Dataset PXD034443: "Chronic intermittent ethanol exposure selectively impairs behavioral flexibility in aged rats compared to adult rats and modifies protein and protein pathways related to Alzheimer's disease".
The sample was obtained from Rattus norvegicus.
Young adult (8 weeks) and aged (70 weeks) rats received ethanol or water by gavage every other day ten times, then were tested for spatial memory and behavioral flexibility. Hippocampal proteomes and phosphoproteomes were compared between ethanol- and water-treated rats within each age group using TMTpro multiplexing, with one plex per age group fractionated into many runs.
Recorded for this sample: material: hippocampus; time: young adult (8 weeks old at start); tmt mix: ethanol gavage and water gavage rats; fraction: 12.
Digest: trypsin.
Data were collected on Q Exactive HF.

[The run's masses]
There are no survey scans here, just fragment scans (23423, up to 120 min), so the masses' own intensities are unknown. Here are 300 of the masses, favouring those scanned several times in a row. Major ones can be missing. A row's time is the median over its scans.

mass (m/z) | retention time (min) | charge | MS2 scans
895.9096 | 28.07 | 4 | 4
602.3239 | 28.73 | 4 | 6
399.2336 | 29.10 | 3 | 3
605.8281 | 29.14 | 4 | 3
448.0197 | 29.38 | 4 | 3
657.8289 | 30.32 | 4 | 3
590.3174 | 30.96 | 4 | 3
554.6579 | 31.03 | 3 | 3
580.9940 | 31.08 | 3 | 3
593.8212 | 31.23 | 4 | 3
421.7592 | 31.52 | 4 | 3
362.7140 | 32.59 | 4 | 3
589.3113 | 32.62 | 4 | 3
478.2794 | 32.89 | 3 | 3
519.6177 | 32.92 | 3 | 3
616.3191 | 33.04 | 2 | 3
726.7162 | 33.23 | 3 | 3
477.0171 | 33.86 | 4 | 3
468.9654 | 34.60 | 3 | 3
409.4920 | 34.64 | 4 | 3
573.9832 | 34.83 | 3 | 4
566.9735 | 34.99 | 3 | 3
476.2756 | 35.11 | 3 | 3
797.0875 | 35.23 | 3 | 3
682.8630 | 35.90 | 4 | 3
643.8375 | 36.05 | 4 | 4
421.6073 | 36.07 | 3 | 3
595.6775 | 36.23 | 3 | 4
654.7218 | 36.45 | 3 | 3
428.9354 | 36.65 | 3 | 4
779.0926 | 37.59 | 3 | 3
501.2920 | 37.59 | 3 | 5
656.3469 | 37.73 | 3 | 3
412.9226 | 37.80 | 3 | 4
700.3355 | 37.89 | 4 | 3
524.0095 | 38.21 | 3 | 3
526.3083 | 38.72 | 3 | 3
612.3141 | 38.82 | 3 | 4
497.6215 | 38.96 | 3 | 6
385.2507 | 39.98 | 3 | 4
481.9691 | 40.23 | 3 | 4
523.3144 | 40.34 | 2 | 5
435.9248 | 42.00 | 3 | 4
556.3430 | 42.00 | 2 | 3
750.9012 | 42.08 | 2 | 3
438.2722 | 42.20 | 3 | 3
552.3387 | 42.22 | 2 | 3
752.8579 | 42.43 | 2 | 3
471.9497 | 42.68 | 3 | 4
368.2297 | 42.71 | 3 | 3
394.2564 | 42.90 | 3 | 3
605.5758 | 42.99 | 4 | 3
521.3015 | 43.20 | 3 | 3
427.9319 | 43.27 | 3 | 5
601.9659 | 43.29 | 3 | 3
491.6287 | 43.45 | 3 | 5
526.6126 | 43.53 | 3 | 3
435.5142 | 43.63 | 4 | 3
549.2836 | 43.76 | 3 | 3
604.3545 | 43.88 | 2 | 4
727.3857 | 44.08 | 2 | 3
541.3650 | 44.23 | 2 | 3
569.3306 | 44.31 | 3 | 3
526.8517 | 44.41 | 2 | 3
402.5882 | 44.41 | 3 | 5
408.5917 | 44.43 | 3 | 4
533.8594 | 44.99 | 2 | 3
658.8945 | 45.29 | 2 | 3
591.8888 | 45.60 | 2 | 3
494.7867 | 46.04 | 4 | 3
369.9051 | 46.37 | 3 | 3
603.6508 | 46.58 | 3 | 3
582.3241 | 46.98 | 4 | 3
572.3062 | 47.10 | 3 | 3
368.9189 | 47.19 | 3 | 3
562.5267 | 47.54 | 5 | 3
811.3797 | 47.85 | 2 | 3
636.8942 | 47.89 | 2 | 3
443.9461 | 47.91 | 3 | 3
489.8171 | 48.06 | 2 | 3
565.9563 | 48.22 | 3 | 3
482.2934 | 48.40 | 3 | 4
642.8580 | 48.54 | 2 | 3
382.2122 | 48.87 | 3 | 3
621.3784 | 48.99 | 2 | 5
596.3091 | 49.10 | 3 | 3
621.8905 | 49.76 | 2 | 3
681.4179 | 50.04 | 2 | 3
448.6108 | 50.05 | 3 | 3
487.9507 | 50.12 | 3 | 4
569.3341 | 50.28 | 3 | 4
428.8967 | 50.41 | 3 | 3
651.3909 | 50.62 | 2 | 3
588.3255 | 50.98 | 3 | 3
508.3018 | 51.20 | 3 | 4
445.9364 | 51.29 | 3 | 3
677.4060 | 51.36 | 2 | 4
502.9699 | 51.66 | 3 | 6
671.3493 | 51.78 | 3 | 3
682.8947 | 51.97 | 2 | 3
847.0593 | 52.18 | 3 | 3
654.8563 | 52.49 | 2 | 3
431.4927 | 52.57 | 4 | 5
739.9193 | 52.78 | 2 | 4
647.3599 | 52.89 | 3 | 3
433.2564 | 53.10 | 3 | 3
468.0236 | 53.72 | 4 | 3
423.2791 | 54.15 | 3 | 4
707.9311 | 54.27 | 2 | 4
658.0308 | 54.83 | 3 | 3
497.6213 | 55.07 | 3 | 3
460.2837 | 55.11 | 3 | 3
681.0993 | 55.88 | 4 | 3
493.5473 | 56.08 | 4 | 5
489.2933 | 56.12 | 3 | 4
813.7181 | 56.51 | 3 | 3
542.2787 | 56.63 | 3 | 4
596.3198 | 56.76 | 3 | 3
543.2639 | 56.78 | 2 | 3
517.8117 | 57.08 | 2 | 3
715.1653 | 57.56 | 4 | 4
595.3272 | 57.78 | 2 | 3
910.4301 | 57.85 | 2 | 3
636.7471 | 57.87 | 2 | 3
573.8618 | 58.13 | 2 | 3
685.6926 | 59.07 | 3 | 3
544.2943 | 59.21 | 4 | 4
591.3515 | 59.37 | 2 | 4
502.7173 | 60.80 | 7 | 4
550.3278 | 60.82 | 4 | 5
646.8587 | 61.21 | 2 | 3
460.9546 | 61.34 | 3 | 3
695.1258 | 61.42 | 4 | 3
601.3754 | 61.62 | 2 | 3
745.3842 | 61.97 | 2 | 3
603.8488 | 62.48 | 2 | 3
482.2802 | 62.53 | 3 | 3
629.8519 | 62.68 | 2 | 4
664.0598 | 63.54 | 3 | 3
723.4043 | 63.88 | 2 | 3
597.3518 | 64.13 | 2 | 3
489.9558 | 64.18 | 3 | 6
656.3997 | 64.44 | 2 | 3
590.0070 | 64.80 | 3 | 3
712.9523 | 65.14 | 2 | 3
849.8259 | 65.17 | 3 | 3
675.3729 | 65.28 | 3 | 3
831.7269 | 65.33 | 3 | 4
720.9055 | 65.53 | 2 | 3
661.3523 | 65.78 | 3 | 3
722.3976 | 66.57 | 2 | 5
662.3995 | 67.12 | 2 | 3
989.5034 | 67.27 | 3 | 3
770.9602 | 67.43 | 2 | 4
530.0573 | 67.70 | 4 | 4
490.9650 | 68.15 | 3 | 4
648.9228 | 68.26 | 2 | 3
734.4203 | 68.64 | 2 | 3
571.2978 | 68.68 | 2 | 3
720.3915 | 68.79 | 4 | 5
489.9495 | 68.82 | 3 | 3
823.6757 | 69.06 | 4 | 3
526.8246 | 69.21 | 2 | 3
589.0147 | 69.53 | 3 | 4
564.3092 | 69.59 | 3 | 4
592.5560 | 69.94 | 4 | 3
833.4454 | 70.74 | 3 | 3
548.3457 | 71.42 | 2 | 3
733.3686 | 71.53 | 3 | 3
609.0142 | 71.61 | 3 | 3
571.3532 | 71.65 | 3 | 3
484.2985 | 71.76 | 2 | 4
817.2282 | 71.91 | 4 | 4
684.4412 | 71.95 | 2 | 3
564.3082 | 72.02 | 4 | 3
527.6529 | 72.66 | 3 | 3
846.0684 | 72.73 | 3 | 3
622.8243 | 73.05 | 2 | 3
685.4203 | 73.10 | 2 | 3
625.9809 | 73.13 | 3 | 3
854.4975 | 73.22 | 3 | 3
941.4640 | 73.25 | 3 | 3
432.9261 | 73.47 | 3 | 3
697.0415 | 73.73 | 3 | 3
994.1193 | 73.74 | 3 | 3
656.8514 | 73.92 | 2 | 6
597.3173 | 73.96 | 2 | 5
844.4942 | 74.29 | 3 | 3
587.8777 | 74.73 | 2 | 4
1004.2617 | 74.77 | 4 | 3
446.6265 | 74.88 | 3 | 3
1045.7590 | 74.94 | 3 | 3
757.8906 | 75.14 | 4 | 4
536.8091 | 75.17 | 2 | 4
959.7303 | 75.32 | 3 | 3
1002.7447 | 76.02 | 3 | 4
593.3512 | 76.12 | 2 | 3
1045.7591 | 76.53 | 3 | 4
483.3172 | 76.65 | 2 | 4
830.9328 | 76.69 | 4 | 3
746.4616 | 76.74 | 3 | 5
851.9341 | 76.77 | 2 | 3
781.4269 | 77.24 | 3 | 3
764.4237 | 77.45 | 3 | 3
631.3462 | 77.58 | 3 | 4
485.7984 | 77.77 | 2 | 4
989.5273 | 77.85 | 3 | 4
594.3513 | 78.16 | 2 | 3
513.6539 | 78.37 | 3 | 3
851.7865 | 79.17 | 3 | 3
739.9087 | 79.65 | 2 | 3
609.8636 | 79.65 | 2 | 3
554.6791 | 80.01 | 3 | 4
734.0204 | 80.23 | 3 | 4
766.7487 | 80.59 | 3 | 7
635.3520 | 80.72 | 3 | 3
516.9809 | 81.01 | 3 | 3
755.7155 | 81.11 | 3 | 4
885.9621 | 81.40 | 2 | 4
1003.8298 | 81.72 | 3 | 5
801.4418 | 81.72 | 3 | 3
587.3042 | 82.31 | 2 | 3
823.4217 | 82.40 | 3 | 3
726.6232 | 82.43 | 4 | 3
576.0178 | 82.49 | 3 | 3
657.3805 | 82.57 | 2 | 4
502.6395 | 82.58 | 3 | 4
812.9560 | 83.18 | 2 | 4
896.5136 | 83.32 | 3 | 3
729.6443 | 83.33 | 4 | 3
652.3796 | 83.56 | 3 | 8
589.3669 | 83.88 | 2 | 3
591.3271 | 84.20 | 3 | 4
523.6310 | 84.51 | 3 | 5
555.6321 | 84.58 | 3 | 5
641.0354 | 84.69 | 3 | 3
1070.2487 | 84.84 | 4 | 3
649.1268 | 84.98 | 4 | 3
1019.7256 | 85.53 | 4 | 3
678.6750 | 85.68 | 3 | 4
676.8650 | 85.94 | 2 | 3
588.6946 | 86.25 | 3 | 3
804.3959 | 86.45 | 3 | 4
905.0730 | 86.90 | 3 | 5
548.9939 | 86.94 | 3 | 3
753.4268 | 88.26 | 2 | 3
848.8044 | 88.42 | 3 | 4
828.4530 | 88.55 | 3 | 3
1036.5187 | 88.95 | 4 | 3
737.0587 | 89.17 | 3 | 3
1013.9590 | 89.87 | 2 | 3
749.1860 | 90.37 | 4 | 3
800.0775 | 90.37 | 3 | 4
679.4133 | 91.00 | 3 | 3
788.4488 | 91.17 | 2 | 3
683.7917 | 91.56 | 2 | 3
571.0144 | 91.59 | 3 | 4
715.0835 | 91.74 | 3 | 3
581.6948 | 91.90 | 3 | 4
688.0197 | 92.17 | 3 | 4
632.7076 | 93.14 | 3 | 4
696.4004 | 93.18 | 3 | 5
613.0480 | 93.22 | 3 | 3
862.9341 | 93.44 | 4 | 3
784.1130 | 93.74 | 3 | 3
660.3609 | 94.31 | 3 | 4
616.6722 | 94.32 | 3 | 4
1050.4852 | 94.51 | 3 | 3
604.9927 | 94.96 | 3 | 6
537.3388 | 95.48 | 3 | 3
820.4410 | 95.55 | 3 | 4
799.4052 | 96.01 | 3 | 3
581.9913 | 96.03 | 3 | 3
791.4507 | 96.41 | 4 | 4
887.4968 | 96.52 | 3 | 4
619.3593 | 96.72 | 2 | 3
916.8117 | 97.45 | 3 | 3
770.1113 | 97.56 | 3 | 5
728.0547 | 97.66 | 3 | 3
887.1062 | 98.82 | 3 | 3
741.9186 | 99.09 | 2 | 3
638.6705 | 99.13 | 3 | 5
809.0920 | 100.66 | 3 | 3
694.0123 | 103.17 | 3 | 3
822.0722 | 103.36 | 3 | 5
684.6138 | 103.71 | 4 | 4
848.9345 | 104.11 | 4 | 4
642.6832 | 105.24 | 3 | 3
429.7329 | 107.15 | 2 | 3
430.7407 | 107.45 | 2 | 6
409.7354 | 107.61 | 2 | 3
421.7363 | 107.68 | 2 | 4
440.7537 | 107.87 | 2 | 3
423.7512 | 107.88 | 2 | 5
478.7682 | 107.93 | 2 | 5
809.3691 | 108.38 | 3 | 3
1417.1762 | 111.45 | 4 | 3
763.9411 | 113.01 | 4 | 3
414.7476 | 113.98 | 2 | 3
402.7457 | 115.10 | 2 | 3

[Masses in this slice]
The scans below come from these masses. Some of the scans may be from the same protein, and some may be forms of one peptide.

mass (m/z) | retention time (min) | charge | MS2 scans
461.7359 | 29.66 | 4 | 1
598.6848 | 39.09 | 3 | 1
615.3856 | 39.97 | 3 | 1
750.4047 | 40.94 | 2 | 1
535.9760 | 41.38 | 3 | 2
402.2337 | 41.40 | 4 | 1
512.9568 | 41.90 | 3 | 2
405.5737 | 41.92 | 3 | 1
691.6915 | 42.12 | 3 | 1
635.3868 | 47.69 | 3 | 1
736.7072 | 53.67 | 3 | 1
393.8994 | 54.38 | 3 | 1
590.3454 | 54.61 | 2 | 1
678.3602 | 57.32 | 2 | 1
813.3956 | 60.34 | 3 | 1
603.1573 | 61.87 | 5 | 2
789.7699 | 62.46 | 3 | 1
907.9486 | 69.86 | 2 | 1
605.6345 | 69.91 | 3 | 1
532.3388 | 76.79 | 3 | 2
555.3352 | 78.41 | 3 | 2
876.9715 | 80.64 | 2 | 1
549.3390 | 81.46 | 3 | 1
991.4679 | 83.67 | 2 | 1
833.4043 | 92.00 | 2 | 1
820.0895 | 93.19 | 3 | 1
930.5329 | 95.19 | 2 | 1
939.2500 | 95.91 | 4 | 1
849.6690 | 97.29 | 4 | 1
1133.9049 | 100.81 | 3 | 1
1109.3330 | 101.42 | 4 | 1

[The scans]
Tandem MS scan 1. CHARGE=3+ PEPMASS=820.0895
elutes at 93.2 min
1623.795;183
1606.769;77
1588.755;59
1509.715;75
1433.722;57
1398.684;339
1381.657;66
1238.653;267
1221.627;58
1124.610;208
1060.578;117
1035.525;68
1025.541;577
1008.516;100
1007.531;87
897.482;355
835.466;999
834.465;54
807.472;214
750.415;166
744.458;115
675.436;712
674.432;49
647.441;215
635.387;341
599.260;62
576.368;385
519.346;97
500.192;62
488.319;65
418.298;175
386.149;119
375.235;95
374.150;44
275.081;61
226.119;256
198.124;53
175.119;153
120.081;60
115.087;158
Best candidate: [+304.2071]-LTGVC[+57.0215]PQC[+57.0215]NVQFDFLTVR
Confidence: 99%
Protein: ATP-binding cassette, subfamily A (ABC1), member 8a (Abca8a, D3ZCF8)
Ions assigned: {"b5": 835.47, "b4": 675.44, "y8": 1025.54, "b3": 576.37, "y7": 897.48, "y5": 635.39, "y11": 1398.68, "y10": 1238.65, "internal PQ": 226.12, "a4": 647.44, "a5": 807.47, "y9": 1124.61, "y13": 1623.80, "b1": 418.30, "y6": 750.42, "y1": 175.12, "internal C[+57.0215]PQ": 386.15, "b7": 1060.58, "y8-NH3": 1008.52, "b2": 519.35, "y3": 375.24, "y8-H2O": 1007.53, "y13-NH3": 1606.77, "y12-NH3": 1509.72, "y11-NH3": 1381.66, "y4": 488.32, "internal PQC[+57.0215]NV": 599.26, "internal PQC[+57.0215]N": 500.19, "internal C[+57.0215]N": 275.08, "Imm-F": 120.08, "y10-NH3": 1221.63, "b10": 1433.72, "internal PQ-CO": 198.12, "internal C[+57.0215]NV": 374.15}

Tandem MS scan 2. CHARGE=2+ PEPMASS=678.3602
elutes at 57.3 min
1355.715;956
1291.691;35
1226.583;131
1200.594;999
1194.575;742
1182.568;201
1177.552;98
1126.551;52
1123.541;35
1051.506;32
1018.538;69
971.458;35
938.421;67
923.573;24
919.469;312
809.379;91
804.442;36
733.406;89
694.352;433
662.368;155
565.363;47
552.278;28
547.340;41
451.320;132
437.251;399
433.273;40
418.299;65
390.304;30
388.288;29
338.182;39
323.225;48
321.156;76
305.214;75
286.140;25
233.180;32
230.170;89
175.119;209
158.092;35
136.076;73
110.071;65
Best candidate: [+304.2071]-LEDAADVYR
Confidence: 99%
Protein: N(alpha)-acetyltransferase 15, NatA auxiliary subunit (Naa15, D3ZD89)
Ions assigned: {"precursor": 1355.72, "y6": 694.35, "y3": 437.25, "b6": 919.47, "y1": 175.12, "b3": 662.37, "y7": 809.38, "b4": 733.41, "y2-NH3": 321.16, "intact tag": 305.21, "Imm-Y": 136.08, "b7": 1018.54, "y8": 938.42, "b1": 418.30, "b2": 547.34, "y2": 338.18, "b5": 804.44, "y1-NH3": 158.09, "a1": 390.30, "y4": 552.28, "internal ADV": 286.14}

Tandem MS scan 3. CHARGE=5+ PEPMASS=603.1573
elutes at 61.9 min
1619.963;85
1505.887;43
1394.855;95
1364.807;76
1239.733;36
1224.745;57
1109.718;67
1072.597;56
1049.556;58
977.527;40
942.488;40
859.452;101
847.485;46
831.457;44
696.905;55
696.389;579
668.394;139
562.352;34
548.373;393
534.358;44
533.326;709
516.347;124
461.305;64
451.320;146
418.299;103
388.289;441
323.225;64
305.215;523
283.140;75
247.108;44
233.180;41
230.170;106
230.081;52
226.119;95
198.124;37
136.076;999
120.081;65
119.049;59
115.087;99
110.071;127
Best candidate: [+304.2071]-LDYYTK[+304.2071]PQGLDK[+304.2071]EPK[+304.2071]
Confidence: 99%
Protein: Ankyrin repeat and MYND domain containing 2 (Ankmy2, A0ABK0LW01)
Ions assigned: {"Imm-Y": 136.08, "b2": 533.33, "b3": 696.39, "intact tag": 305.22, "y2": 548.37, "y1": 451.32, "a3": 668.39, "internal TK[+304.2071]-H2O": 516.35, "b1": 418.30, "b4": 859.45, "y7": 1394.86, "internal PQ": 226.12, "y9": 1619.96, "internal PQG": 283.14, "y4": 1109.72, "y5": 1224.75, "b6++": 696.91, "a4": 831.46, "internal TK[+304.2071]": 534.36, "y8-NH3": 1505.89, "b5-H2O": 942.49, "internal PQ-CO": 198.12, "internal K[+304.2071]E": 562.35}

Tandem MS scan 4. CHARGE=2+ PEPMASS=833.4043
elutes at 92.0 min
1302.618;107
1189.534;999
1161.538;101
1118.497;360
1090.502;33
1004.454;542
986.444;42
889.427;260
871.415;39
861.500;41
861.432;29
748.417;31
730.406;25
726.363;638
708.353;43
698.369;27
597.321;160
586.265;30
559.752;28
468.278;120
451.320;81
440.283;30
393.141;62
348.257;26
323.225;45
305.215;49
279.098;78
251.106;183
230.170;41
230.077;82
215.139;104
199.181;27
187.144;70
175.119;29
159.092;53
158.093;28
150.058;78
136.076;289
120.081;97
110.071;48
Best candidate: [+304.2071]-YEEYDNAIITM
Confidence: 99%
Protein: Clathrin heavy chain 1 (Cltc, P11442)
Ions assigned: {"b7": 1189.53, "b3": 726.36, "b5": 1004.45, "b6": 1118.50, "Imm-Y": 136.08, "b4": 889.43, "y2": 251.11, "b2": 597.32, "b1": 468.28, "b8": 1302.62, "internal IT": 215.14, "a7": 1161.54, "internal DN": 230.08, "internal YD": 279.10, "y1": 150.06, "internal IT-CO": 187.14, "internal YDN": 393.14, "intact tag": 305.22, "b3-H2O": 708.35, "b5-H2O": 986.44, "b4-H2O": 871.42, "a6": 1090.50, "a1": 440.28, "a4": 861.43, "a3": 698.37}

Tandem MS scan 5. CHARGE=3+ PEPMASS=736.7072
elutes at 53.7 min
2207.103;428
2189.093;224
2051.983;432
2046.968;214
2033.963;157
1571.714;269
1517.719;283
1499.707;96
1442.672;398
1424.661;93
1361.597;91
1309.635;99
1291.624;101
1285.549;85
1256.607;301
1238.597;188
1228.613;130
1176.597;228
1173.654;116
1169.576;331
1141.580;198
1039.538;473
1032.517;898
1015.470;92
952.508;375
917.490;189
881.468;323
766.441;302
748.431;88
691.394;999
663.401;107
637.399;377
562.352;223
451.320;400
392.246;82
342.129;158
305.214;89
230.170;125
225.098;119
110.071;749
Best candidate: [+304.2071]-SGLEPEDHSADEWK[+304.2071]
Confidence: 99%
Protein: Sorbin and SH3 domain containing 1 (Sorbs1, A0ABK0LDC1)
Ions assigned: {"b4": 691.39, "b7": 1032.52, "Imm-H": 110.07, "y6": 1039.54, "y1": 451.32, "b11": 1442.67, "y2": 637.40, "y5": 952.51, "b8": 1169.58, "y4": 881.47, "y3": 766.44, "b9": 1256.61, "y10": 1517.72, "b12": 1571.71, "y7": 1176.60, "b3": 562.35, "a8": 1141.58, "b6": 917.49, "b9-H2O": 1238.60, "internal PED": 342.13, "a9": 1228.61, "internal HS": 225.10, "a4": 663.40, "y8": 1291.62, "b10-H2O": 1309.64, "y10-H2O": 1499.71, "b11-H2O": 1424.66, "intact tag": 305.21, "y3-H2O": 748.43, "b1": 392.25}

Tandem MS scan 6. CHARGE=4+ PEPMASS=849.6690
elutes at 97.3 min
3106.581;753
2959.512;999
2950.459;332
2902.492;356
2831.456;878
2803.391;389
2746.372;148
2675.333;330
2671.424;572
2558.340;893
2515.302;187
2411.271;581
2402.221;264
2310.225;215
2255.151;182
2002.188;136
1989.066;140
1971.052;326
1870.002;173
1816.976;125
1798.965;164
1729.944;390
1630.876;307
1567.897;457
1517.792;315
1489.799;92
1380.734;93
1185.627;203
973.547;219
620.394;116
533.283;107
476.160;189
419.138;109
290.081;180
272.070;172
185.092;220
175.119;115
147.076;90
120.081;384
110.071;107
Best candidate: [+304.2071]-EC[+57.0215]FGAC[+57.0215]LFTC[+57.0215]YDLLRPDVVLETAWR
Confidence: 60%
Protein: Clathrin heavy chain 1 (Cltc, P11442), if the peptide is right
Ions assigned: {"y13": 1567.90, "Imm-F": 120.08, "y8": 973.55, "y10": 1185.63, "y1": 175.12, "y4": 533.28}

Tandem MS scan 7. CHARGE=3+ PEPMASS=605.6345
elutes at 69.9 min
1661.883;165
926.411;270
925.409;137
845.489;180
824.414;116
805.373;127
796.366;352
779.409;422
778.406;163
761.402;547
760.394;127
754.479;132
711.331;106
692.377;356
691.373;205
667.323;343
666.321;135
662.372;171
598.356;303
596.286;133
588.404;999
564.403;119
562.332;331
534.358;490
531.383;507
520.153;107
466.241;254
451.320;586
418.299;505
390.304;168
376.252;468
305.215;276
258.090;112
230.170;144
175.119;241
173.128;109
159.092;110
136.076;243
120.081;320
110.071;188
Best candidate: [+304.2071]-AWESLEEAEYQR
Confidence: 99%
Protein: Spectrin beta chain (LOC314251, A6HCB4)
Ions assigned: {"b1": 376.25, "b2": 562.33, "intact tag": 305.22, "y3": 466.24, "Imm-Y": 136.08, "y1": 175.12, "b3": 691.37, "b4": 778.41, "y5": 666.32, "b4-H2O": 760.39, "Imm-W": 159.09}

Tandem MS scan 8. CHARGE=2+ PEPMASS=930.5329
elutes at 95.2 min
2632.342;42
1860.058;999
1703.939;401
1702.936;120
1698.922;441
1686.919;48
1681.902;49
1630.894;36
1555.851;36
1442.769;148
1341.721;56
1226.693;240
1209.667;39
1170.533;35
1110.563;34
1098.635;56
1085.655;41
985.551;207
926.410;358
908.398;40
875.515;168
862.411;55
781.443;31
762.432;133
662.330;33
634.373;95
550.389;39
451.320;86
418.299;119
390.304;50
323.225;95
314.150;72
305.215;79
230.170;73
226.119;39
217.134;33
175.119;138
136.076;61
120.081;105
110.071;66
Best candidate: [+304.2071]-LTDQLPLIIVC[+57.0215]DR
Confidence: 99%
Protein: Clathrin heavy chain 1 (Cltc, P11442)
Ions assigned: {"precursor": 1860.06, "y10": 1226.69, "y8": 985.55, "b5": 875.52, "y12": 1442.77, "y1": 175.12, "b4": 762.43, "b1": 418.30, "b3": 634.37, "intact tag": 305.22, "y9": 1098.64, "y11": 1341.72, "a1": 390.30, "b7": 1085.66, "y10-NH3": 1209.67, "y5": 662.33}

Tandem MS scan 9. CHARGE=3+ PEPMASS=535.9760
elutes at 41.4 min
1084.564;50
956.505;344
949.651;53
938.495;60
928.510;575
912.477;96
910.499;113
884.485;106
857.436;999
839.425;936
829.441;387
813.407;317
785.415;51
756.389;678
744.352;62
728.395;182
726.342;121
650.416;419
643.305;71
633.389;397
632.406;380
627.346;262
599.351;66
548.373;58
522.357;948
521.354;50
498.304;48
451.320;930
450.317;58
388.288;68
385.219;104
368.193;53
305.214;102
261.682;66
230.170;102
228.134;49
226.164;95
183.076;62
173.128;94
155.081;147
Best candidate: LDRLEETVQAK[+304.2071]
Confidence: 99%
Protein: Coronin-1A (Coro1a, Q91ZN1)
Ions assigned: {"b7": 857.44, "y2": 522.36, "b7-H2O": 839.43, "y1": 451.32, "b6": 756.39, "a8": 928.51, "y3": 650.42, "y3-NH3": 633.39, "a7": 829.44, "y3-H2O": 632.41, "b8": 956.51, "b5": 627.35, "a6": 728.40, "b3": 385.22, "intact tag": 305.21, "y1++": 226.16, "a5": 599.35, "y2++": 261.68, "b8-H2O": 938.50, "b3-NH3": 368.19, "b9": 1084.56, "internal VQ": 228.13, "b4": 498.30}

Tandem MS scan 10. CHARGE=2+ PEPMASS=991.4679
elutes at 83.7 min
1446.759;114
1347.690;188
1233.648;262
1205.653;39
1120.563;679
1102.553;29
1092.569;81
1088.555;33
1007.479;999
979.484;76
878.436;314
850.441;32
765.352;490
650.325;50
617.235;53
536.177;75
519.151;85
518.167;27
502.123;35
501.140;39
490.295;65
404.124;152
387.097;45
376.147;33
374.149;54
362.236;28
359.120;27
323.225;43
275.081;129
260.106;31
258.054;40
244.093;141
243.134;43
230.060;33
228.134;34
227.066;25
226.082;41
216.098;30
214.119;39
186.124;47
Best candidate: [+304.2071]-GQC[+57.0215]DLELINVC[+57.0215]NEN
Confidence: 99%
Protein: Clathrin heavy chain 1 (Cltc, P11442)
Ions assigned: {"b6": 1007.48, "b7": 1120.56, "b4": 765.35, "b5": 878.44, "b8": 1233.65, "b9": 1347.69, "internal QC[+57.0215]D": 404.12, "y2-H2O": 244.09, "internal C[+57.0215]N": 275.08, "b10": 1446.76, "y4-NH3": 519.15, "a7": 1092.57, "a6": 979.48, "y4": 536.18, "b2": 490.30, "internal NVC[+57.0215]": 374.15, "y5-H2O": 617.24, "b3": 650.33, "internal NV-CO": 186.12, "internal LE": 243.13, "internal NV": 214.12, "a8": 1205.65, "internal IN": 228.13, "y3": 376.15, "a5": 850.44, "internal VC[+57.0215]": 260.11, "b7-H2O": 1102.55, "b1": 362.24, "y3-NH3": 359.12, "y4-H2O": 518.17}

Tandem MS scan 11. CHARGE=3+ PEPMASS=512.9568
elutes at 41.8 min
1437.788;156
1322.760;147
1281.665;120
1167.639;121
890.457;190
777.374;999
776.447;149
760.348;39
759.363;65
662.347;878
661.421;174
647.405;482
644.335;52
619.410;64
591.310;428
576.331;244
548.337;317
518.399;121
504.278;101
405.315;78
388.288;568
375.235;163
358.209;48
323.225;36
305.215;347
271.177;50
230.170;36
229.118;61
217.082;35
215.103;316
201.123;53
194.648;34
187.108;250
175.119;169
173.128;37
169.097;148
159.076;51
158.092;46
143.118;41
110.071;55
Best candidate: VDK[+304.2071]LDASESLR
Confidence: 99%
Protein: Clathrin heavy chain 1 (Cltc, P11442)
Ions assigned: {"y7": 777.37, "y6": 662.35, "b3": 647.41, "y5": 591.31, "intact tag": 305.22, "internal DK[+304.2071]": 548.34, "b2": 215.10, "a2": 187.11, "y8": 890.46, "internal DK[+304.2071]L": 661.42, "y1": 175.12, "y3": 375.24, "y10": 1437.79, "internal DK[+304.2071]LD": 776.45, "y9": 1322.76, "y4": 504.28, "y7-H2O": 759.36, "a3": 619.41, "internal LD": 229.12, "internal SL": 201.12, "y6-H2O": 644.34, "internal AS": 159.08, "y2-NH3": 271.18, "y3-NH3": 358.21, "y1-NH3": 158.09, "y7-NH3": 760.35, "internal SL-CO": 173.13, "internal SE": 217.08}

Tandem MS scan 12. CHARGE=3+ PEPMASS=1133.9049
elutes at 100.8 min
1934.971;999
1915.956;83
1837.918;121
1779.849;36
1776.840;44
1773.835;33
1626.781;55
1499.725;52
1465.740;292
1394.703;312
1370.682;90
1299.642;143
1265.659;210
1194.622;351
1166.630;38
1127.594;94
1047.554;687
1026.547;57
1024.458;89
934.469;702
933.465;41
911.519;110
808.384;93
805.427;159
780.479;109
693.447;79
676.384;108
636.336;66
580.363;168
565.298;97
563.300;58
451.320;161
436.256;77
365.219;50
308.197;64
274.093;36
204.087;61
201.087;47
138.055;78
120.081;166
Best candidate: [+304.2071]-EELEELFAEAPPLGAEAGDTDMSIEK[+304.2071]
Confidence: 99%
Protein: Spectrin beta chain (LOC314251, A6HCB4)
Ions assigned: {"y16": 1934.97, "b5": 934.47, "b6": 1047.55, "b7": 1194.62, "b9": 1394.70, "b10": 1465.74, "b8": 1265.66, "y2": 580.36, "Imm-F": 120.08, "y1": 451.32, "b4": 805.43, "y9": 1299.64, "y15": 1837.92, "y5": 911.52, "y4": 780.48, "b3": 676.38, "internal PPLGAE": 565.30, "y7": 1127.59, "y10": 1370.68, "y3": 693.45, "internal PPLGA": 436.26, "internal PPL": 308.20, "b2": 563.30, "y6": 1026.55, "y11": 1499.73, "internal PPLG": 365.22, "internal AE": 201.09, "a7": 1166.63}

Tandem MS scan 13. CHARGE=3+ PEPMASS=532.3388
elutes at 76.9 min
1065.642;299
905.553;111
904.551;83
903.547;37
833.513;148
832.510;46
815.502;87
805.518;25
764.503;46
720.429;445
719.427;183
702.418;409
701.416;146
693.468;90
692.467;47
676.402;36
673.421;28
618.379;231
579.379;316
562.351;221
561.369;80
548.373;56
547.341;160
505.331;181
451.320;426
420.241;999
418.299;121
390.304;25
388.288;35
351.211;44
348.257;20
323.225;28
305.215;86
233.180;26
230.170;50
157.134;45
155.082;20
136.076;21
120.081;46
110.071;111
Best candidate: [+304.2071]-LEATLALQK[+304.2071]
Confidence: 99%
Protein: Spectrin beta chain (LOC314251, A6HCB4)
Ions assigned: {"y1": 451.32, "y2": 579.38, "b3": 618.38, "y2-NH3": 562.35, "b4": 719.43, "b2": 547.34, "b4-H2O": 701.42, "b1": 418.30, "intact tag": 305.22, "y2-H2O": 561.37, "y3": 692.47, "b5": 832.51, "b6": 903.55, "a1": 390.30}

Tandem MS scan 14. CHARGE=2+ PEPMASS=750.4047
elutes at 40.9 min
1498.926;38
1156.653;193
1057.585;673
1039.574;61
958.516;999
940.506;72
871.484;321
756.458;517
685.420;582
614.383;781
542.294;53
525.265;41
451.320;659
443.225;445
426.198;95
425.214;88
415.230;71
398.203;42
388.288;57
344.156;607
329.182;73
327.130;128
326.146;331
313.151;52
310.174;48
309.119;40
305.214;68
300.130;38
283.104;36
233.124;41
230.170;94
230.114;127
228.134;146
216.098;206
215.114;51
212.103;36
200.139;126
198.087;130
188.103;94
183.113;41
Best candidate: NTQVVSDAAYK[+304.2071]
Confidence: 99%
Protein: Lasp-2 (Nebl, A6JM82)
Ions assigned: {"y6": 958.52, "y2": 614.38, "y7": 1057.59, "y1": 451.32, "b3": 344.16, "y3": 685.42, "y4": 756.46, "b4": 443.23, "b3-H2O": 326.15, "y5": 871.48, "b2": 216.10, "y8": 1156.65, "internal QV": 228.13, "b2-H2O": 198.09, "b3-NH3": 327.13, "internal TQ": 230.11, "internal QV-CO": 200.14, "b4-NH3": 426.20, "a2": 188.10, "b4-H2O": 425.21, "internal TQV": 329.18, "y6-H2O": 940.51, "a4": 415.23, "intact tag": 305.21, "y7-H2O": 1039.57, "b5": 542.29, "b5-NH3": 525.27, "internal TQ-H2O": 212.10}

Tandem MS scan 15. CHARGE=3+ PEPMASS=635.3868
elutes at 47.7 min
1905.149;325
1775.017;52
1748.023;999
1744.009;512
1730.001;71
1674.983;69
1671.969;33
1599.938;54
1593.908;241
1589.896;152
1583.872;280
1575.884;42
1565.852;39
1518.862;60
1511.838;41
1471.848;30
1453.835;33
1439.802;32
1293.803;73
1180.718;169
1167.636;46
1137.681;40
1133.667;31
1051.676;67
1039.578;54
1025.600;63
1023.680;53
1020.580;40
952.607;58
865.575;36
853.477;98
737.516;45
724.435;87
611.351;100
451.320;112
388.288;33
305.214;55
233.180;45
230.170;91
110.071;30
Best candidate: [+304.2071]-K[+304.2071]QSVELC[+57.0215]K[+304.2071]
Confidence: 99%
Protein: Clathrin heavy chain 1 (Cltc, P11442)
Ions assigned: {"b5": 1180.72, "y1": 451.32, "y2": 611.35, "y4": 853.48, "y3": 724.44, "b6": 1293.80, "b4": 1051.68, "b3": 952.61, "intact tag": 305.21, "y6": 1039.58, "a4": 1023.68, "y7": 1167.64, "b1": 737.52, "b2": 865.58, "b7": 1453.84}

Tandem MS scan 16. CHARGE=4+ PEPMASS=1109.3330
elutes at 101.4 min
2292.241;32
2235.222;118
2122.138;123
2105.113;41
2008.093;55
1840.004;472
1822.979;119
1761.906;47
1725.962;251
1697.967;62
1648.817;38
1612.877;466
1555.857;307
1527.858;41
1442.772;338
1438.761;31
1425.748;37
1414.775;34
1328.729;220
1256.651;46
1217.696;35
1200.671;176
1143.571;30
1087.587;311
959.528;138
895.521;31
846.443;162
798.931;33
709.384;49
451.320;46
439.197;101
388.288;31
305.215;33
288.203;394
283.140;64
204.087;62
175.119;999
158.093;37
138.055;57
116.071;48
Best candidate: [+304.2071]-FQEHLQLQNLGINPANIGFSTLTMESDK[+304.2071]FIC[+47.9847]IR
Confidence: 85%
Protein: Clathrin heavy chain 1 (Cltc, P11442)
Ions assigned: {"y1": 175.12, "b13": 1840.00, "b11": 1612.88, "y2": 288.20, "b9": 1442.77, "b6": 1087.59, "b10": 1555.86, "b12": 1725.96, "b8": 1328.73, "b7": 1200.67, "b4": 846.44, "b5": 959.53, "b16": 2122.14, "b13-NH3": 1822.98, "b17": 2235.22, "y3": 439.20, "internal NPA": 283.14, "a12": 1697.97, "b15": 2008.09, "b3": 709.38, "b16-NH3": 2105.11, "a10": 1527.86, "b9-NH3": 1425.75, "y1-NH3": 158.09, "a9": 1414.78, "intact tag": 305.22, "b18": 2292.24}

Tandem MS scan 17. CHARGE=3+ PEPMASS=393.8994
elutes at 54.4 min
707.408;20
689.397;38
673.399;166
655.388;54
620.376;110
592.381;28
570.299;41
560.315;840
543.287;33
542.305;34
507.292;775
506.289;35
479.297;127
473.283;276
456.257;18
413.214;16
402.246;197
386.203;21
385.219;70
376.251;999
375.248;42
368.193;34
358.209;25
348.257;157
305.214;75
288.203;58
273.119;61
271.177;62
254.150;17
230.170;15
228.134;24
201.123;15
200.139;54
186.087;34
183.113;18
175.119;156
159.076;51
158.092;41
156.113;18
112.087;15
Best candidate: [+304.2071]-AMLSANIR
Confidence: 99%
Protein: Clathrin heavy chain 1 (Cltc, P11442)
Ions assigned: {"b1": 376.25, "y5": 560.32, "b2": 507.29, "y4": 473.28, "y3": 402.25, "y6": 673.40, "a1": 348.26, "y1": 175.12, "a2": 479.30, "b3": 620.38, "intact tag": 305.21, "y3-NH3": 385.22, "y2-NH3": 271.18, "internal SAN": 273.12, "y2": 288.20, "internal NI-CO": 200.14, "y6-H2O": 655.39, "internal SA": 159.08, "y1-NH3": 158.09, "b4-H2O": 689.40, "internal AN": 186.09, "y5-H2O": 542.31, "y5-NH3": 543.29, "a3": 592.38, "internal NI": 228.13, "internal LSAN": 386.20, "b4": 707.41, "internal LS-H2O": 183.11, "y4-NH3": 456.26, "internal LS": 201.12, "Imm-R-NH3": 112.09}

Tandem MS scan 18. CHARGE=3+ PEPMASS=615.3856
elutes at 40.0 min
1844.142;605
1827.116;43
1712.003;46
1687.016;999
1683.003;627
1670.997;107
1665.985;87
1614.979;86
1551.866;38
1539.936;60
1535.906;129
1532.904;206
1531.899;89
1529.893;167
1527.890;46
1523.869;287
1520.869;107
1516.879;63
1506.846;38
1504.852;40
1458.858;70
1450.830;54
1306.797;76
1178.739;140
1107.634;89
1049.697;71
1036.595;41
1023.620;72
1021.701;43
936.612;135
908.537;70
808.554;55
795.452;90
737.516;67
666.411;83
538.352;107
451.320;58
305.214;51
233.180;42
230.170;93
Best candidate: [+304.2071]-K[+304.2071]AQLEQSK[+304.2071]
Confidence: 99%
Protein: Spectrin beta chain (LOC314251, A6HCB4)
Ions assigned: {"precursor": 1844.14, "b5": 1178.74, "b3": 936.61, "y2": 538.35, "y4": 795.45, "y7": 1107.63, "y3": 666.41, "b6": 1306.80, "b4": 1049.70, "y5": 908.54, "b1": 737.52, "y1": 451.32, "b2": 808.55, "intact tag": 305.21, "a4": 1021.70, "y6": 1036.60}

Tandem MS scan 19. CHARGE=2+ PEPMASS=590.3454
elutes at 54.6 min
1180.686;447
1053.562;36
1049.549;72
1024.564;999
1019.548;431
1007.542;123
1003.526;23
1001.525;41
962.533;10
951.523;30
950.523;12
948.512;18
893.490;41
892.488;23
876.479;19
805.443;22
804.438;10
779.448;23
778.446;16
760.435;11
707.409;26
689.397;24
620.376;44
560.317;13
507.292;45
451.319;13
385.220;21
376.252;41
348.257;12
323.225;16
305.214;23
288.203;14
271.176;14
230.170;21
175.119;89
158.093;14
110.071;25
The same neutral mass as scan 17, at another charge and at about the same time. The peaks in common include scan 17's b1, b2, b3, b4, y1, y2 and y5.
Best candidate: [+304.2071]-AMLSANIR
Confidence: 90%
Protein: Clathrin heavy chain 1 (Cltc, P11442)
Ions assigned: {"y1": 175.12, "b2": 507.29, "b3": 620.38, "b1": 376.25, "b4": 707.41, "b4-H2O": 689.40, "intact tag": 305.21, "b6": 892.49, "y3-NH3": 385.22, "b5": 778.45, "y1-NH3": 158.09, "y2-NH3": 271.18, "y2": 288.20, "y5": 560.32, "a1": 348.26, "b5-H2O": 760.44, "y7": 804.44}

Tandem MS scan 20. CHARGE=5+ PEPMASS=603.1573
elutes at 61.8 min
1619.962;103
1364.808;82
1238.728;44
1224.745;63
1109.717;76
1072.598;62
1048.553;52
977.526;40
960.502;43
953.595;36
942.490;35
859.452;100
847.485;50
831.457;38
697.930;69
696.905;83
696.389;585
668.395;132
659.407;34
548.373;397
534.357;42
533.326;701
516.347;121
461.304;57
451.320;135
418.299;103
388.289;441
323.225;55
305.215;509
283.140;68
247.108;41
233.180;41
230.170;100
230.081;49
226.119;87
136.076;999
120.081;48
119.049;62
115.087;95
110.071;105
The same precursor as scan 3 and at about the same time. The peaks in common include scan 3's b3, b4, b6++, y1, y2, y4, y5 and y9.
Best candidate: [+304.2071]-LDYYTK[+304.2071]PQGLDK[+304.2071]EPK[+304.2071]
Confidence: 99%
Protein: Ankyrin repeat and MYND domain containing 2 (Ankmy2, A0ABK0LW01)
Ions assigned: {"Imm-Y": 136.08, "b2": 533.33, "b3": 696.39, "intact tag": 305.22, "y2": 548.37, "y1": 451.32, "a3": 668.40, "internal TK[+304.2071]-H2O": 516.35, "b1": 418.30, "y9": 1619.96, "b4": 859.45, "internal PQ": 226.12, "b6++": 696.91, "y4": 1109.72, "y7++": 697.93, "internal PQG": 283.14, "y5": 1224.75, "b5": 960.50, "internal TK[+304.2071]": 534.36, "a4": 831.46, "b5-H2O": 942.49, "y3-H2O": 659.41}

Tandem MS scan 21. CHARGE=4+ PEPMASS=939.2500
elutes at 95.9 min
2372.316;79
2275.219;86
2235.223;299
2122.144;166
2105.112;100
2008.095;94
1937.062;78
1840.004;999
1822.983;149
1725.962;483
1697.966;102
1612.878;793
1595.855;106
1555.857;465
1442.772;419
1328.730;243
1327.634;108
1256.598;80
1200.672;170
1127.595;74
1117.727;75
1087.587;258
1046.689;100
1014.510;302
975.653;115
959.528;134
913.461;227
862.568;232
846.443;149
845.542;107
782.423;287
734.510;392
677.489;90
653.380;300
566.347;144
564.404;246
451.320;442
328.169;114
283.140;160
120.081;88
Against scan 16, the neutral mass is about 680.33 Da lighter. Recurring here: scan 16's b9, b10, b11, b12, b13, b15, b16 and b17.
Best candidate: [+304.2071]-FQEHLQLQNLGINPANIGFSTLTMESDK[+304.2071]
Confidence: 99%
Protein: Clathrin heavy chain 1 (Cltc, P11442)
Ions assigned: {"b13": 1840.00, "b11": 1612.88, "b12": 1725.96, "b10": 1555.86, "y1": 451.32, "b9": 1442.77, "y6": 1014.51, "y3": 653.38, "b17": 2235.22, "y4": 782.42, "b6": 1087.59, "b8": 1328.73, "y5": 913.46, "b7": 1200.67, "b16": 2122.14, "internal NPA": 283.14, "b4": 846.44, "b13-NH3": 1822.98, "y2": 566.35, "b5": 959.53, "b11-NH3": 1595.86, "a12": 1697.97, "b16-NH3": 2105.11, "b15": 2008.10, "Imm-F": 120.08, "b18-NH3": 2275.22, "b14": 1937.06, "y7": 1127.60}

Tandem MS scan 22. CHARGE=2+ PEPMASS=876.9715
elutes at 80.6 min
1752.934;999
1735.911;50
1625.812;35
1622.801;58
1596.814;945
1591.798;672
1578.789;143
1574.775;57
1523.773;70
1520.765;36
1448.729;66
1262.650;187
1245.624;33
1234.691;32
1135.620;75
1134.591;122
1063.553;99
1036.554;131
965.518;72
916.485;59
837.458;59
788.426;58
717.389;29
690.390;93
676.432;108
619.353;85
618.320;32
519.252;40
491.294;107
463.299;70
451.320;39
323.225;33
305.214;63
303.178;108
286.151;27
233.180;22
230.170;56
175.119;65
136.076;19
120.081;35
Best candidate: [+304.2071]-WQAFQAVVSEQR
Confidence: 99%
Protein: Spectrin beta chain (LOC314251, A6HCB4)
Ions assigned: {"precursor": 1752.93, "y11": 1262.65, "b6": 1036.55, "y10": 1134.59, "y2": 303.18, "b1": 491.29, "y9": 1063.55, "b3": 690.39, "b2": 619.35, "b7": 1135.62, "b5": 965.52, "a1": 463.30, "y1": 175.12, "intact tag": 305.21, "b4": 837.46, "y8": 916.49, "y7": 788.43, "y4": 519.25, "Imm-F": 120.08, "y11-NH3": 1245.62, "y5": 618.32, "b8": 1234.69, "y6": 717.39, "y2-NH3": 286.15}

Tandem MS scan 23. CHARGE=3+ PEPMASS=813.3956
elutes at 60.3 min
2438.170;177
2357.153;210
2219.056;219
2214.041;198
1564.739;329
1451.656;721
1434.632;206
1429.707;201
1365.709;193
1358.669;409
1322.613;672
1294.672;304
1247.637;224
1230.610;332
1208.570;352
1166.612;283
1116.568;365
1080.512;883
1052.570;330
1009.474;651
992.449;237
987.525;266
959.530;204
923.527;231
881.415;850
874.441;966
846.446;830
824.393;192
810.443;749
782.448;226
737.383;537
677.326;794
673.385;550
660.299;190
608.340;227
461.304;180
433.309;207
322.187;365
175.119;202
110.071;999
Best candidate: [+304.2071]-GVM[+15.9949]EHLENQAQGFPEEFR
Confidence: 99%
Protein: Spectrin beta chain (LOC314251, A6HCB4)
Ions assigned: {"Imm-H": 110.07, "b5": 874.44, "y9": 1080.51, "y7": 881.42, "a5": 846.45, "y5": 677.33, "b5-CH4SO": 810.44, "y12": 1451.66, "y11": 1322.61, "y8": 1009.47, "b4-CH4SO": 673.39, "b4": 737.38, "b9": 1358.67, "y2": 322.19, "b7": 1116.57, "y10": 1208.57, "b8": 1230.61, "b7-CH4SO": 1052.57, "y13": 1564.74, "b9-CH4SO": 1294.67, "b8-CH4SO": 1166.61, "b6": 987.53, "y8-NH3": 992.45, "b6-CH4SO": 923.53, "b3": 608.34, "a2": 433.31, "y12-NH3": 1434.63, "a6": 959.53, "y1": 175.12, "b10": 1429.71, "b10-CH4SO": 1365.71, "y6": 824.39, "y5-NH3": 660.30, "b2": 461.30, "precursor": 2438.17}

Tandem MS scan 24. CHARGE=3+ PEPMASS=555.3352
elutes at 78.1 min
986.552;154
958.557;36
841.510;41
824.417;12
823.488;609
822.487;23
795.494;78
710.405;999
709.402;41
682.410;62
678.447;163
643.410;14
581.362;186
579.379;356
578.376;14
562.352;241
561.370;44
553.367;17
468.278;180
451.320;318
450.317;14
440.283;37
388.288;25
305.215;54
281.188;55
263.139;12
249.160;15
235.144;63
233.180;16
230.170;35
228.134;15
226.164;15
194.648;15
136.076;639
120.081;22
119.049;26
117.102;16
Best candidate: [+304.2071]-YIEIYVQK[+304.2071]
Confidence: 99%
Protein: Clathrin heavy chain 1 (Cltc, P11442)
Ions assigned: {"b3": 710.41, "Imm-Y": 136.08, "b4": 823.49, "y2": 579.38, "y1": 451.32, "y2-NH3": 562.35, "b2": 581.36, "b1": 468.28, "y3": 678.45, "b5": 986.55, "a4": 795.49, "internal YV-CO": 235.14, "a3": 682.41, "intact tag": 305.22, "y2-H2O": 561.37, "y4": 841.51, "a1": 440.28, "a5": 958.56, "a2": 553.37, "y1++": 226.16, "internal VQ": 228.13, "internal YV": 263.14}

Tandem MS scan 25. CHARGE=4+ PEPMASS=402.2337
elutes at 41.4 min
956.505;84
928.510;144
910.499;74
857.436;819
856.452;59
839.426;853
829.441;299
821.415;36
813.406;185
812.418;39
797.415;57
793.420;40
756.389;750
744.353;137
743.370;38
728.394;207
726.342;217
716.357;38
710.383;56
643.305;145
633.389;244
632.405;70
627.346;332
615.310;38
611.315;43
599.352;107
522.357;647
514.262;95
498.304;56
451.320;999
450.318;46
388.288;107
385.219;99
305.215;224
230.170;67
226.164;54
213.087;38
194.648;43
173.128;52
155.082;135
The same neutral mass as scan 9, in a different charge state and at about the same time. Shared peaks include that scan's b4, b5, b6, b7, b8, y1, y1++ and y2.
Best candidate: LDRLEETVQAK[+304.2071]
Confidence: 99%
Protein: Coronin-1A (Coro1a, Q91ZN1)
Ions assigned: {"y1": 451.32, "b7-H2O": 839.43, "b7": 857.44, "b6": 756.39, "y2": 522.36, "b5": 627.35, "a7": 829.44, "y3-NH3": 633.39, "intact tag": 305.22, "a6": 728.39, "a8": 928.51, "a5": 599.35, "b3": 385.22, "internal DRLE": 514.26, "b8": 956.51, "y3-H2O": 632.41, "b4": 498.30, "y1++": 226.16}

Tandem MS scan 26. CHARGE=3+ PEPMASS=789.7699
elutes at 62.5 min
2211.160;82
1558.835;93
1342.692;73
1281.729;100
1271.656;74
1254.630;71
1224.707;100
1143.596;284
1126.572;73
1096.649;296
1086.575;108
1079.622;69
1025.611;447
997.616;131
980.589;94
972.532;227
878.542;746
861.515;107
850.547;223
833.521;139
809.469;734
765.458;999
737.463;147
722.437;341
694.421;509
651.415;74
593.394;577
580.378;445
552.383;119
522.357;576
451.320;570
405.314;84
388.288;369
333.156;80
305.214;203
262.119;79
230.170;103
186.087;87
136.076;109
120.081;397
Best candidate: K[+304.2071]FNALFAQGNYSEAAK[+304.2071]
Confidence: 95%
Not ruled out: [+304.2071]-KFNALFAQGNYSEAAK[+304.2071] 5%
The doubt is over which residue is modified.
Protein: Clathrin heavy chain 1 (Cltc, P11442)
Ions assigned, assuming the first: {"b4": 765.46, "b5": 878.54, "y5": 809.47, "y3": 593.39, "y2": 522.36, "y1": 451.32, "b3": 694.42, "b6": 1025.61, "b2": 580.38, "Imm-F": 120.08, "y4": 722.44, "b7": 1096.65, "y8": 1143.60, "y6": 972.53, "a5": 850.55, "intact tag": 305.21, "a4": 737.46, "a6": 997.62, "a2": 552.38, "Imm-Y": 136.08, "y7": 1086.58, "b5-NH3": 861.52, "b8": 1224.71, "b9": 1281.73, "b11": 1558.84, "internal NA": 186.09, "a1": 405.31, "internal FNA": 333.16, "internal FN": 262.12, "y9": 1271.66, "y8-NH3": 1126.57, "y10": 1342.69, "y9-NH3": 1254.63, "b7-NH3": 1079.62}

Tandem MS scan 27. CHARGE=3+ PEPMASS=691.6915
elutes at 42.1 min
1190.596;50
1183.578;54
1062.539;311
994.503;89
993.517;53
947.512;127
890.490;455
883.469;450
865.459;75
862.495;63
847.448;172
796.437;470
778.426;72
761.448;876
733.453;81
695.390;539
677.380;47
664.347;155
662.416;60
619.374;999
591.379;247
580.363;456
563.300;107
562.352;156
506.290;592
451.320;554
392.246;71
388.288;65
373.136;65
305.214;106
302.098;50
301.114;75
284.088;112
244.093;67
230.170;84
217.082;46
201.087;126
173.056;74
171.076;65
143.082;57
Best candidate: [+304.2071]-SNIAAEGDQSTDEK[+304.2071]
Confidence: 99%
Protein: Nuclear receptor coactivator 7 (Ncoa7, F1LWN1)
Ions assigned: {"b3": 619.37, "b5": 761.45, "b2": 506.29, "y1": 451.32, "y3": 695.39, "y4": 796.44, "y2": 580.36, "b6": 890.49, "y5": 883.47, "b8": 1062.54, "a3": 591.38, "y2-H2O": 562.35, "b7": 947.51, "internal AE": 201.09, "internal EGD-H2O": 284.09, "intact tag": 305.21, "y6-NH3": 994.50, "a5": 733.45, "internal GDQ": 301.11, "y5-H2O": 865.46, "internal GD": 173.06, "y4-H2O": 778.43, "b1": 392.25, "internal DQ": 244.09, "internal AEGD": 373.14, "a6": 862.50, "internal AA": 143.08, "y8": 1183.58, "y6-H2O": 993.52, "b9": 1190.60, "internal EGD": 302.10, "y3-H2O": 677.38, "internal TD": 217.08}

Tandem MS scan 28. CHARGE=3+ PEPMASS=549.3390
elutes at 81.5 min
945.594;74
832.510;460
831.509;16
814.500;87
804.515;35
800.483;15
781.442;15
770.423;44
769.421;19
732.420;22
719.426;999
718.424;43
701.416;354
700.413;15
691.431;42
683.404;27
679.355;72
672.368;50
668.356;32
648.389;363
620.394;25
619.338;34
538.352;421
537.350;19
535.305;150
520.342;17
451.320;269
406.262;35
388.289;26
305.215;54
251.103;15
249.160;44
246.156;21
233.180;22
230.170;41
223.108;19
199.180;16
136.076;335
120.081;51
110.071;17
Best candidate: [+304.2071]-TELAILYSK[+304.2071]
Confidence: 99%
Protein: Clathrin heavy chain 1 (Cltc, P11442)
Ions assigned: {"b4": 719.43, "b5": 832.51, "y2": 538.35, "b3": 648.39, "y3": 701.42, "Imm-Y": 136.08, "y1": 451.32, "b2": 535.31, "y4": 814.50, "b6": 945.59, "intact tag": 305.22, "a4": 691.43, "a5": 804.52, "b1": 406.26, "y3-H2O": 683.40, "a3": 620.39, "internal YS-CO": 223.11, "y2-H2O": 520.34, "internal YS": 251.10}

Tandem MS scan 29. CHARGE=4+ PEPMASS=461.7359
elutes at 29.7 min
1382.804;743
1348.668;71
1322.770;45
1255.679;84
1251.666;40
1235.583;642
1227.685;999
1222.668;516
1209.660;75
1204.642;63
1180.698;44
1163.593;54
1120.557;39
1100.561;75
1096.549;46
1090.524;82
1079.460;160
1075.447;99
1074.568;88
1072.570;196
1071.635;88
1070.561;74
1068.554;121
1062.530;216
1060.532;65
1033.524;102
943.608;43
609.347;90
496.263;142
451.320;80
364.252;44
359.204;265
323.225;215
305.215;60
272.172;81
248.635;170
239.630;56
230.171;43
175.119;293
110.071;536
Best candidate: [+304.2071]-LNRDDDSDLHSPR
Confidence: 99%
Protein: Sorbin and SH3 domain containing 1 (Sorbs1, A0ABK0LDC1)
Ions assigned: {"b8": 1235.58, "Imm-H": 110.07, "y1": 175.12, "y3": 359.20, "y4++": 248.64, "y4": 496.26, "b6": 1033.52, "y5": 609.35, "y2": 272.17, "b9": 1348.67, "intact tag": 305.22, "y4-H2O++": 239.63, "b7": 1120.56}

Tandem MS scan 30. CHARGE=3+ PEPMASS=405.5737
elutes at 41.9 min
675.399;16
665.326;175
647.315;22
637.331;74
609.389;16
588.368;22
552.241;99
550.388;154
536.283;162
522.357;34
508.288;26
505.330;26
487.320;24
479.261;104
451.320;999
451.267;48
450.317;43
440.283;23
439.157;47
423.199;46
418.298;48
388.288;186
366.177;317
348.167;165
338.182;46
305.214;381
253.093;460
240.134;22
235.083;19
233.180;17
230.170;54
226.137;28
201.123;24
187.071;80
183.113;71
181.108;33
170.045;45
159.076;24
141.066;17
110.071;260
Best candidate: HDIIGEVK[+304.2071]
Confidence: 99%
Protein: Synaptotagmin-2 (Syt2, P29101)
Ions assigned: {"y1": 451.32, "b2": 253.09, "intact tag": 305.21, "b3": 366.18, "Imm-H": 110.07, "b6": 665.33, "b3-H2O": 348.17, "b5": 536.28, "y2": 550.39, "b4": 479.26, "internal GE": 187.07, "a6": 637.33, "a4": 451.27, "a3": 338.18, "a5": 508.29, "internal GE-CO": 159.08, "b6-H2O": 647.32, "b4++": 240.13, "b2-H2O": 235.08}

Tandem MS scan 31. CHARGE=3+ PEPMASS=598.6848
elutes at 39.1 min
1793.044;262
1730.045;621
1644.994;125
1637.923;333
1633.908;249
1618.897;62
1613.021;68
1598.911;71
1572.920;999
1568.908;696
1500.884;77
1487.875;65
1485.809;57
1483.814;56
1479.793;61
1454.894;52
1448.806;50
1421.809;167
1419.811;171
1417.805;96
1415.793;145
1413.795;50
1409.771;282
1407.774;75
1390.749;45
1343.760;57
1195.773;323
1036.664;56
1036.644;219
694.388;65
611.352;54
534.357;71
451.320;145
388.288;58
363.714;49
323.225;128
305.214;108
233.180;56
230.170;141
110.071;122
Best candidate: [+304.2071]-GK[+304.2071]LEM[+15.9949]C[+57.0215]K[+304.2071]
Confidence: 90%
Protein: Ankyrin repeat and MYND domain containing 2 (Ankmy2, A0ABK0LW01)
Ions assigned: {"y1": 451.32, "y6-NH3": 1415.79, "intact tag": 305.21, "y3-CH4SO": 694.39, "b4": 1036.66, "y2": 611.35}

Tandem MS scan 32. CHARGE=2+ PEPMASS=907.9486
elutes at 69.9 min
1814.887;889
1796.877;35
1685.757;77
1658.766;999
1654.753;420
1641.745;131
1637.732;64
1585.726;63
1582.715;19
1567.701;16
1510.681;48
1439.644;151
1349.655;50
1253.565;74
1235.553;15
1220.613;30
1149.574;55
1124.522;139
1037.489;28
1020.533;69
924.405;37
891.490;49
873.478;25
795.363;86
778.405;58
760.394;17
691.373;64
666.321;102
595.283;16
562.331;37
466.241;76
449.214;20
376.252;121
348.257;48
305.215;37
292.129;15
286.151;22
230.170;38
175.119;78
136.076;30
Same neutral mass as scan 7, in a different charge state and at about the same time. The peaks in common include scan 7's b1, b2, b3, b4, y1, y3 and y5.
Best candidate: [+304.2071]-AWESLEEAEYQR
Confidence: 99%
Protein: Spectrin beta chain (LOC314251, A6HCB4)
Ions assigned: {"precursor": 1814.89, "y11": 1439.64, "y9": 1124.52, "b1": 376.25, "y5": 666.32, "y6": 795.36, "y1": 175.12, "y3": 466.24, "y10": 1253.57, "b6": 1020.53, "b3": 691.37, "b4": 778.41, "b7": 1149.57, "b9": 1349.66, "b5": 891.49, "a1": 348.26, "intact tag": 305.22, "y7": 924.41, "b2": 562.33, "b8": 1220.61, "Imm-Y": 136.08, "y8": 1037.49, "b5-H2O": 873.48, "y2-NH3": 286.15, "y3-NH3": 449.21, "b4-H2O": 760.39, "y4": 595.28, "y10-H2O": 1235.55}

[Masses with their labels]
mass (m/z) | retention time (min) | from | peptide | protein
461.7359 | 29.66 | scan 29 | [+304.2071]-LNRDDDSDLHSPR | Sorbs1
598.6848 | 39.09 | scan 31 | [+304.2071]-GK[+304.2071]LEM[+15.9949]C[+57.0215]K[+304.2071] | Ankmy2
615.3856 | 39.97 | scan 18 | [+304.2071]-K[+304.2071]AQLEQSK[+304.2071] | Spectrin beta chain (A6HCB4)
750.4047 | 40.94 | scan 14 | NTQVVSDAAYK[+304.2071] | Nebl
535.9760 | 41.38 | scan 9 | LDRLEETVQAK[+304.2071] | Coro1a
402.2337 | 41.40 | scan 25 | LDRLEETVQAK[+304.2071] | Coro1a
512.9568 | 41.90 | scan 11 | VDK[+304.2071]LDASESLR | Cltc
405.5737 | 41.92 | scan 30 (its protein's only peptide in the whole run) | HDIIGEVK[+304.2071] | Syt2 (rests on one peptide)
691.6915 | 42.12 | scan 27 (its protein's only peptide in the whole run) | [+304.2071]-SNIAAEGDQSTDEK[+304.2071] | Ncoa7 (rests on one peptide)
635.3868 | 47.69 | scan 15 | [+304.2071]-K[+304.2071]QSVELC[+57.0215]K[+304.2071] | Cltc
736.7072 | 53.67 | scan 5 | [+304.2071]-SGLEPEDHSADEWK[+304.2071] | Sorbs1
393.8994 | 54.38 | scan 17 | [+304.2071]-AMLSANIR | Cltc
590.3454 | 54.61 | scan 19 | [+304.2071]-AMLSANIR | Cltc
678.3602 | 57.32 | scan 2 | [+304.2071]-LEDAADVYR | Naa15
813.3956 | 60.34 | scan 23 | [+304.2071]-GVM[+15.9949]EHLENQAQGFPEEFR | Spectrin beta chain (A6HCB4)
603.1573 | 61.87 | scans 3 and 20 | [+304.2071]-LDYYTK[+304.2071]PQGLDK[+304.2071]EPK[+304.2071] | Ankmy2
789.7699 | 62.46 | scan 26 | K[+304.2071]FNALFAQGNYSEAAK[+304.2071] (site uncertain) | Cltc
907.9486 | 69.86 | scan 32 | [+304.2071]-AWESLEEAEYQR | Spectrin beta chain (A6HCB4)
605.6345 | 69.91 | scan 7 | [+304.2071]-AWESLEEAEYQR | Spectrin beta chain (A6HCB4)
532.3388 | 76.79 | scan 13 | [+304.2071]-LEATLALQK[+304.2071] | Spectrin beta chain (A6HCB4)
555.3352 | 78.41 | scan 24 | [+304.2071]-YIEIYVQK[+304.2071] | Cltc
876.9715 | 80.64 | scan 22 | [+304.2071]-WQAFQAVVSEQR | Spectrin beta chain (A6HCB4)
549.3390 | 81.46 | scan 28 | [+304.2071]-TELAILYSK[+304.2071] | Cltc
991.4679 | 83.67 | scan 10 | [+304.2071]-GQC[+57.0215]DLELINVC[+57.0215]NEN | Cltc
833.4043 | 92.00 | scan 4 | [+304.2071]-YEEYDNAIITM | Cltc
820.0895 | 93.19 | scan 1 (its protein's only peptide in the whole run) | [+304.2071]-LTGVC[+57.0215]PQC[+57.0215]NVQFDFLTVR | Abca8a (rests on one peptide)
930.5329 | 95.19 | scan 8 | [+304.2071]-LTDQLPLIIVC[+57.0215]DR | Cltc
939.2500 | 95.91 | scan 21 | [+304.2071]-FQEHLQLQNLGINPANIGFSTLTMESDK[+304.2071] | Cltc
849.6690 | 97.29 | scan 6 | [+304.2071]-EC[+57.0215]FGAC[+57.0215]LFTC[+57.0215]YDLLRPDVVLETAWR (uncertain) | Cltc, if the peptide is right
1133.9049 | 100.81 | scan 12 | [+304.2071]-EELEELFAEAPPLGAEAGDTDMSIEK[+304.2071] | Spectrin beta chain (A6HCB4)
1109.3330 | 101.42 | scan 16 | [+304.2071]-FQEHLQLQNLGINPANIGFSTLTMESDK[+304.2071]FIC[+47.9847]IR | Cltc

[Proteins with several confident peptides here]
- Scans 3, 20 and 31: 2 peptides of Ankyrin repeat and MYND domain containing 2 (Ankmy2, A0ABK0LW01). These scans cover residues 121-127 and 205-219 of its 500 residues.
- Scans 4, 8, 10, 11, 15, 16, 17, 19, 21, 24, 26 and 28: 11 peptides of Clathrin heavy chain 1 (Cltc, P11442). These scans cover residues 9-41, 367-382, 669-676, 768-780, 799-806, 924-937, 1318-1326, 1368-1378, 1522-1529 and 1610-1620 of its 1675 residues. Scan 6 may belong here too.
- Scans 5 and 29: 2 peptides of Sorbin and SH3 domain containing 1 (Sorbs1, A0ABK0LDC1). These scans cover residues 99-112 and 280-292 of its 1623 residues.
- Scans 7, 12, 13, 18, 22, 23 and 32: 6 peptides of Spectrin beta chain (LOC314251, A6HCB4). These scans cover residues 395-406, 524-532, 630-637, 797-814, 936-947 and 1443-1468 of its 2347 residues.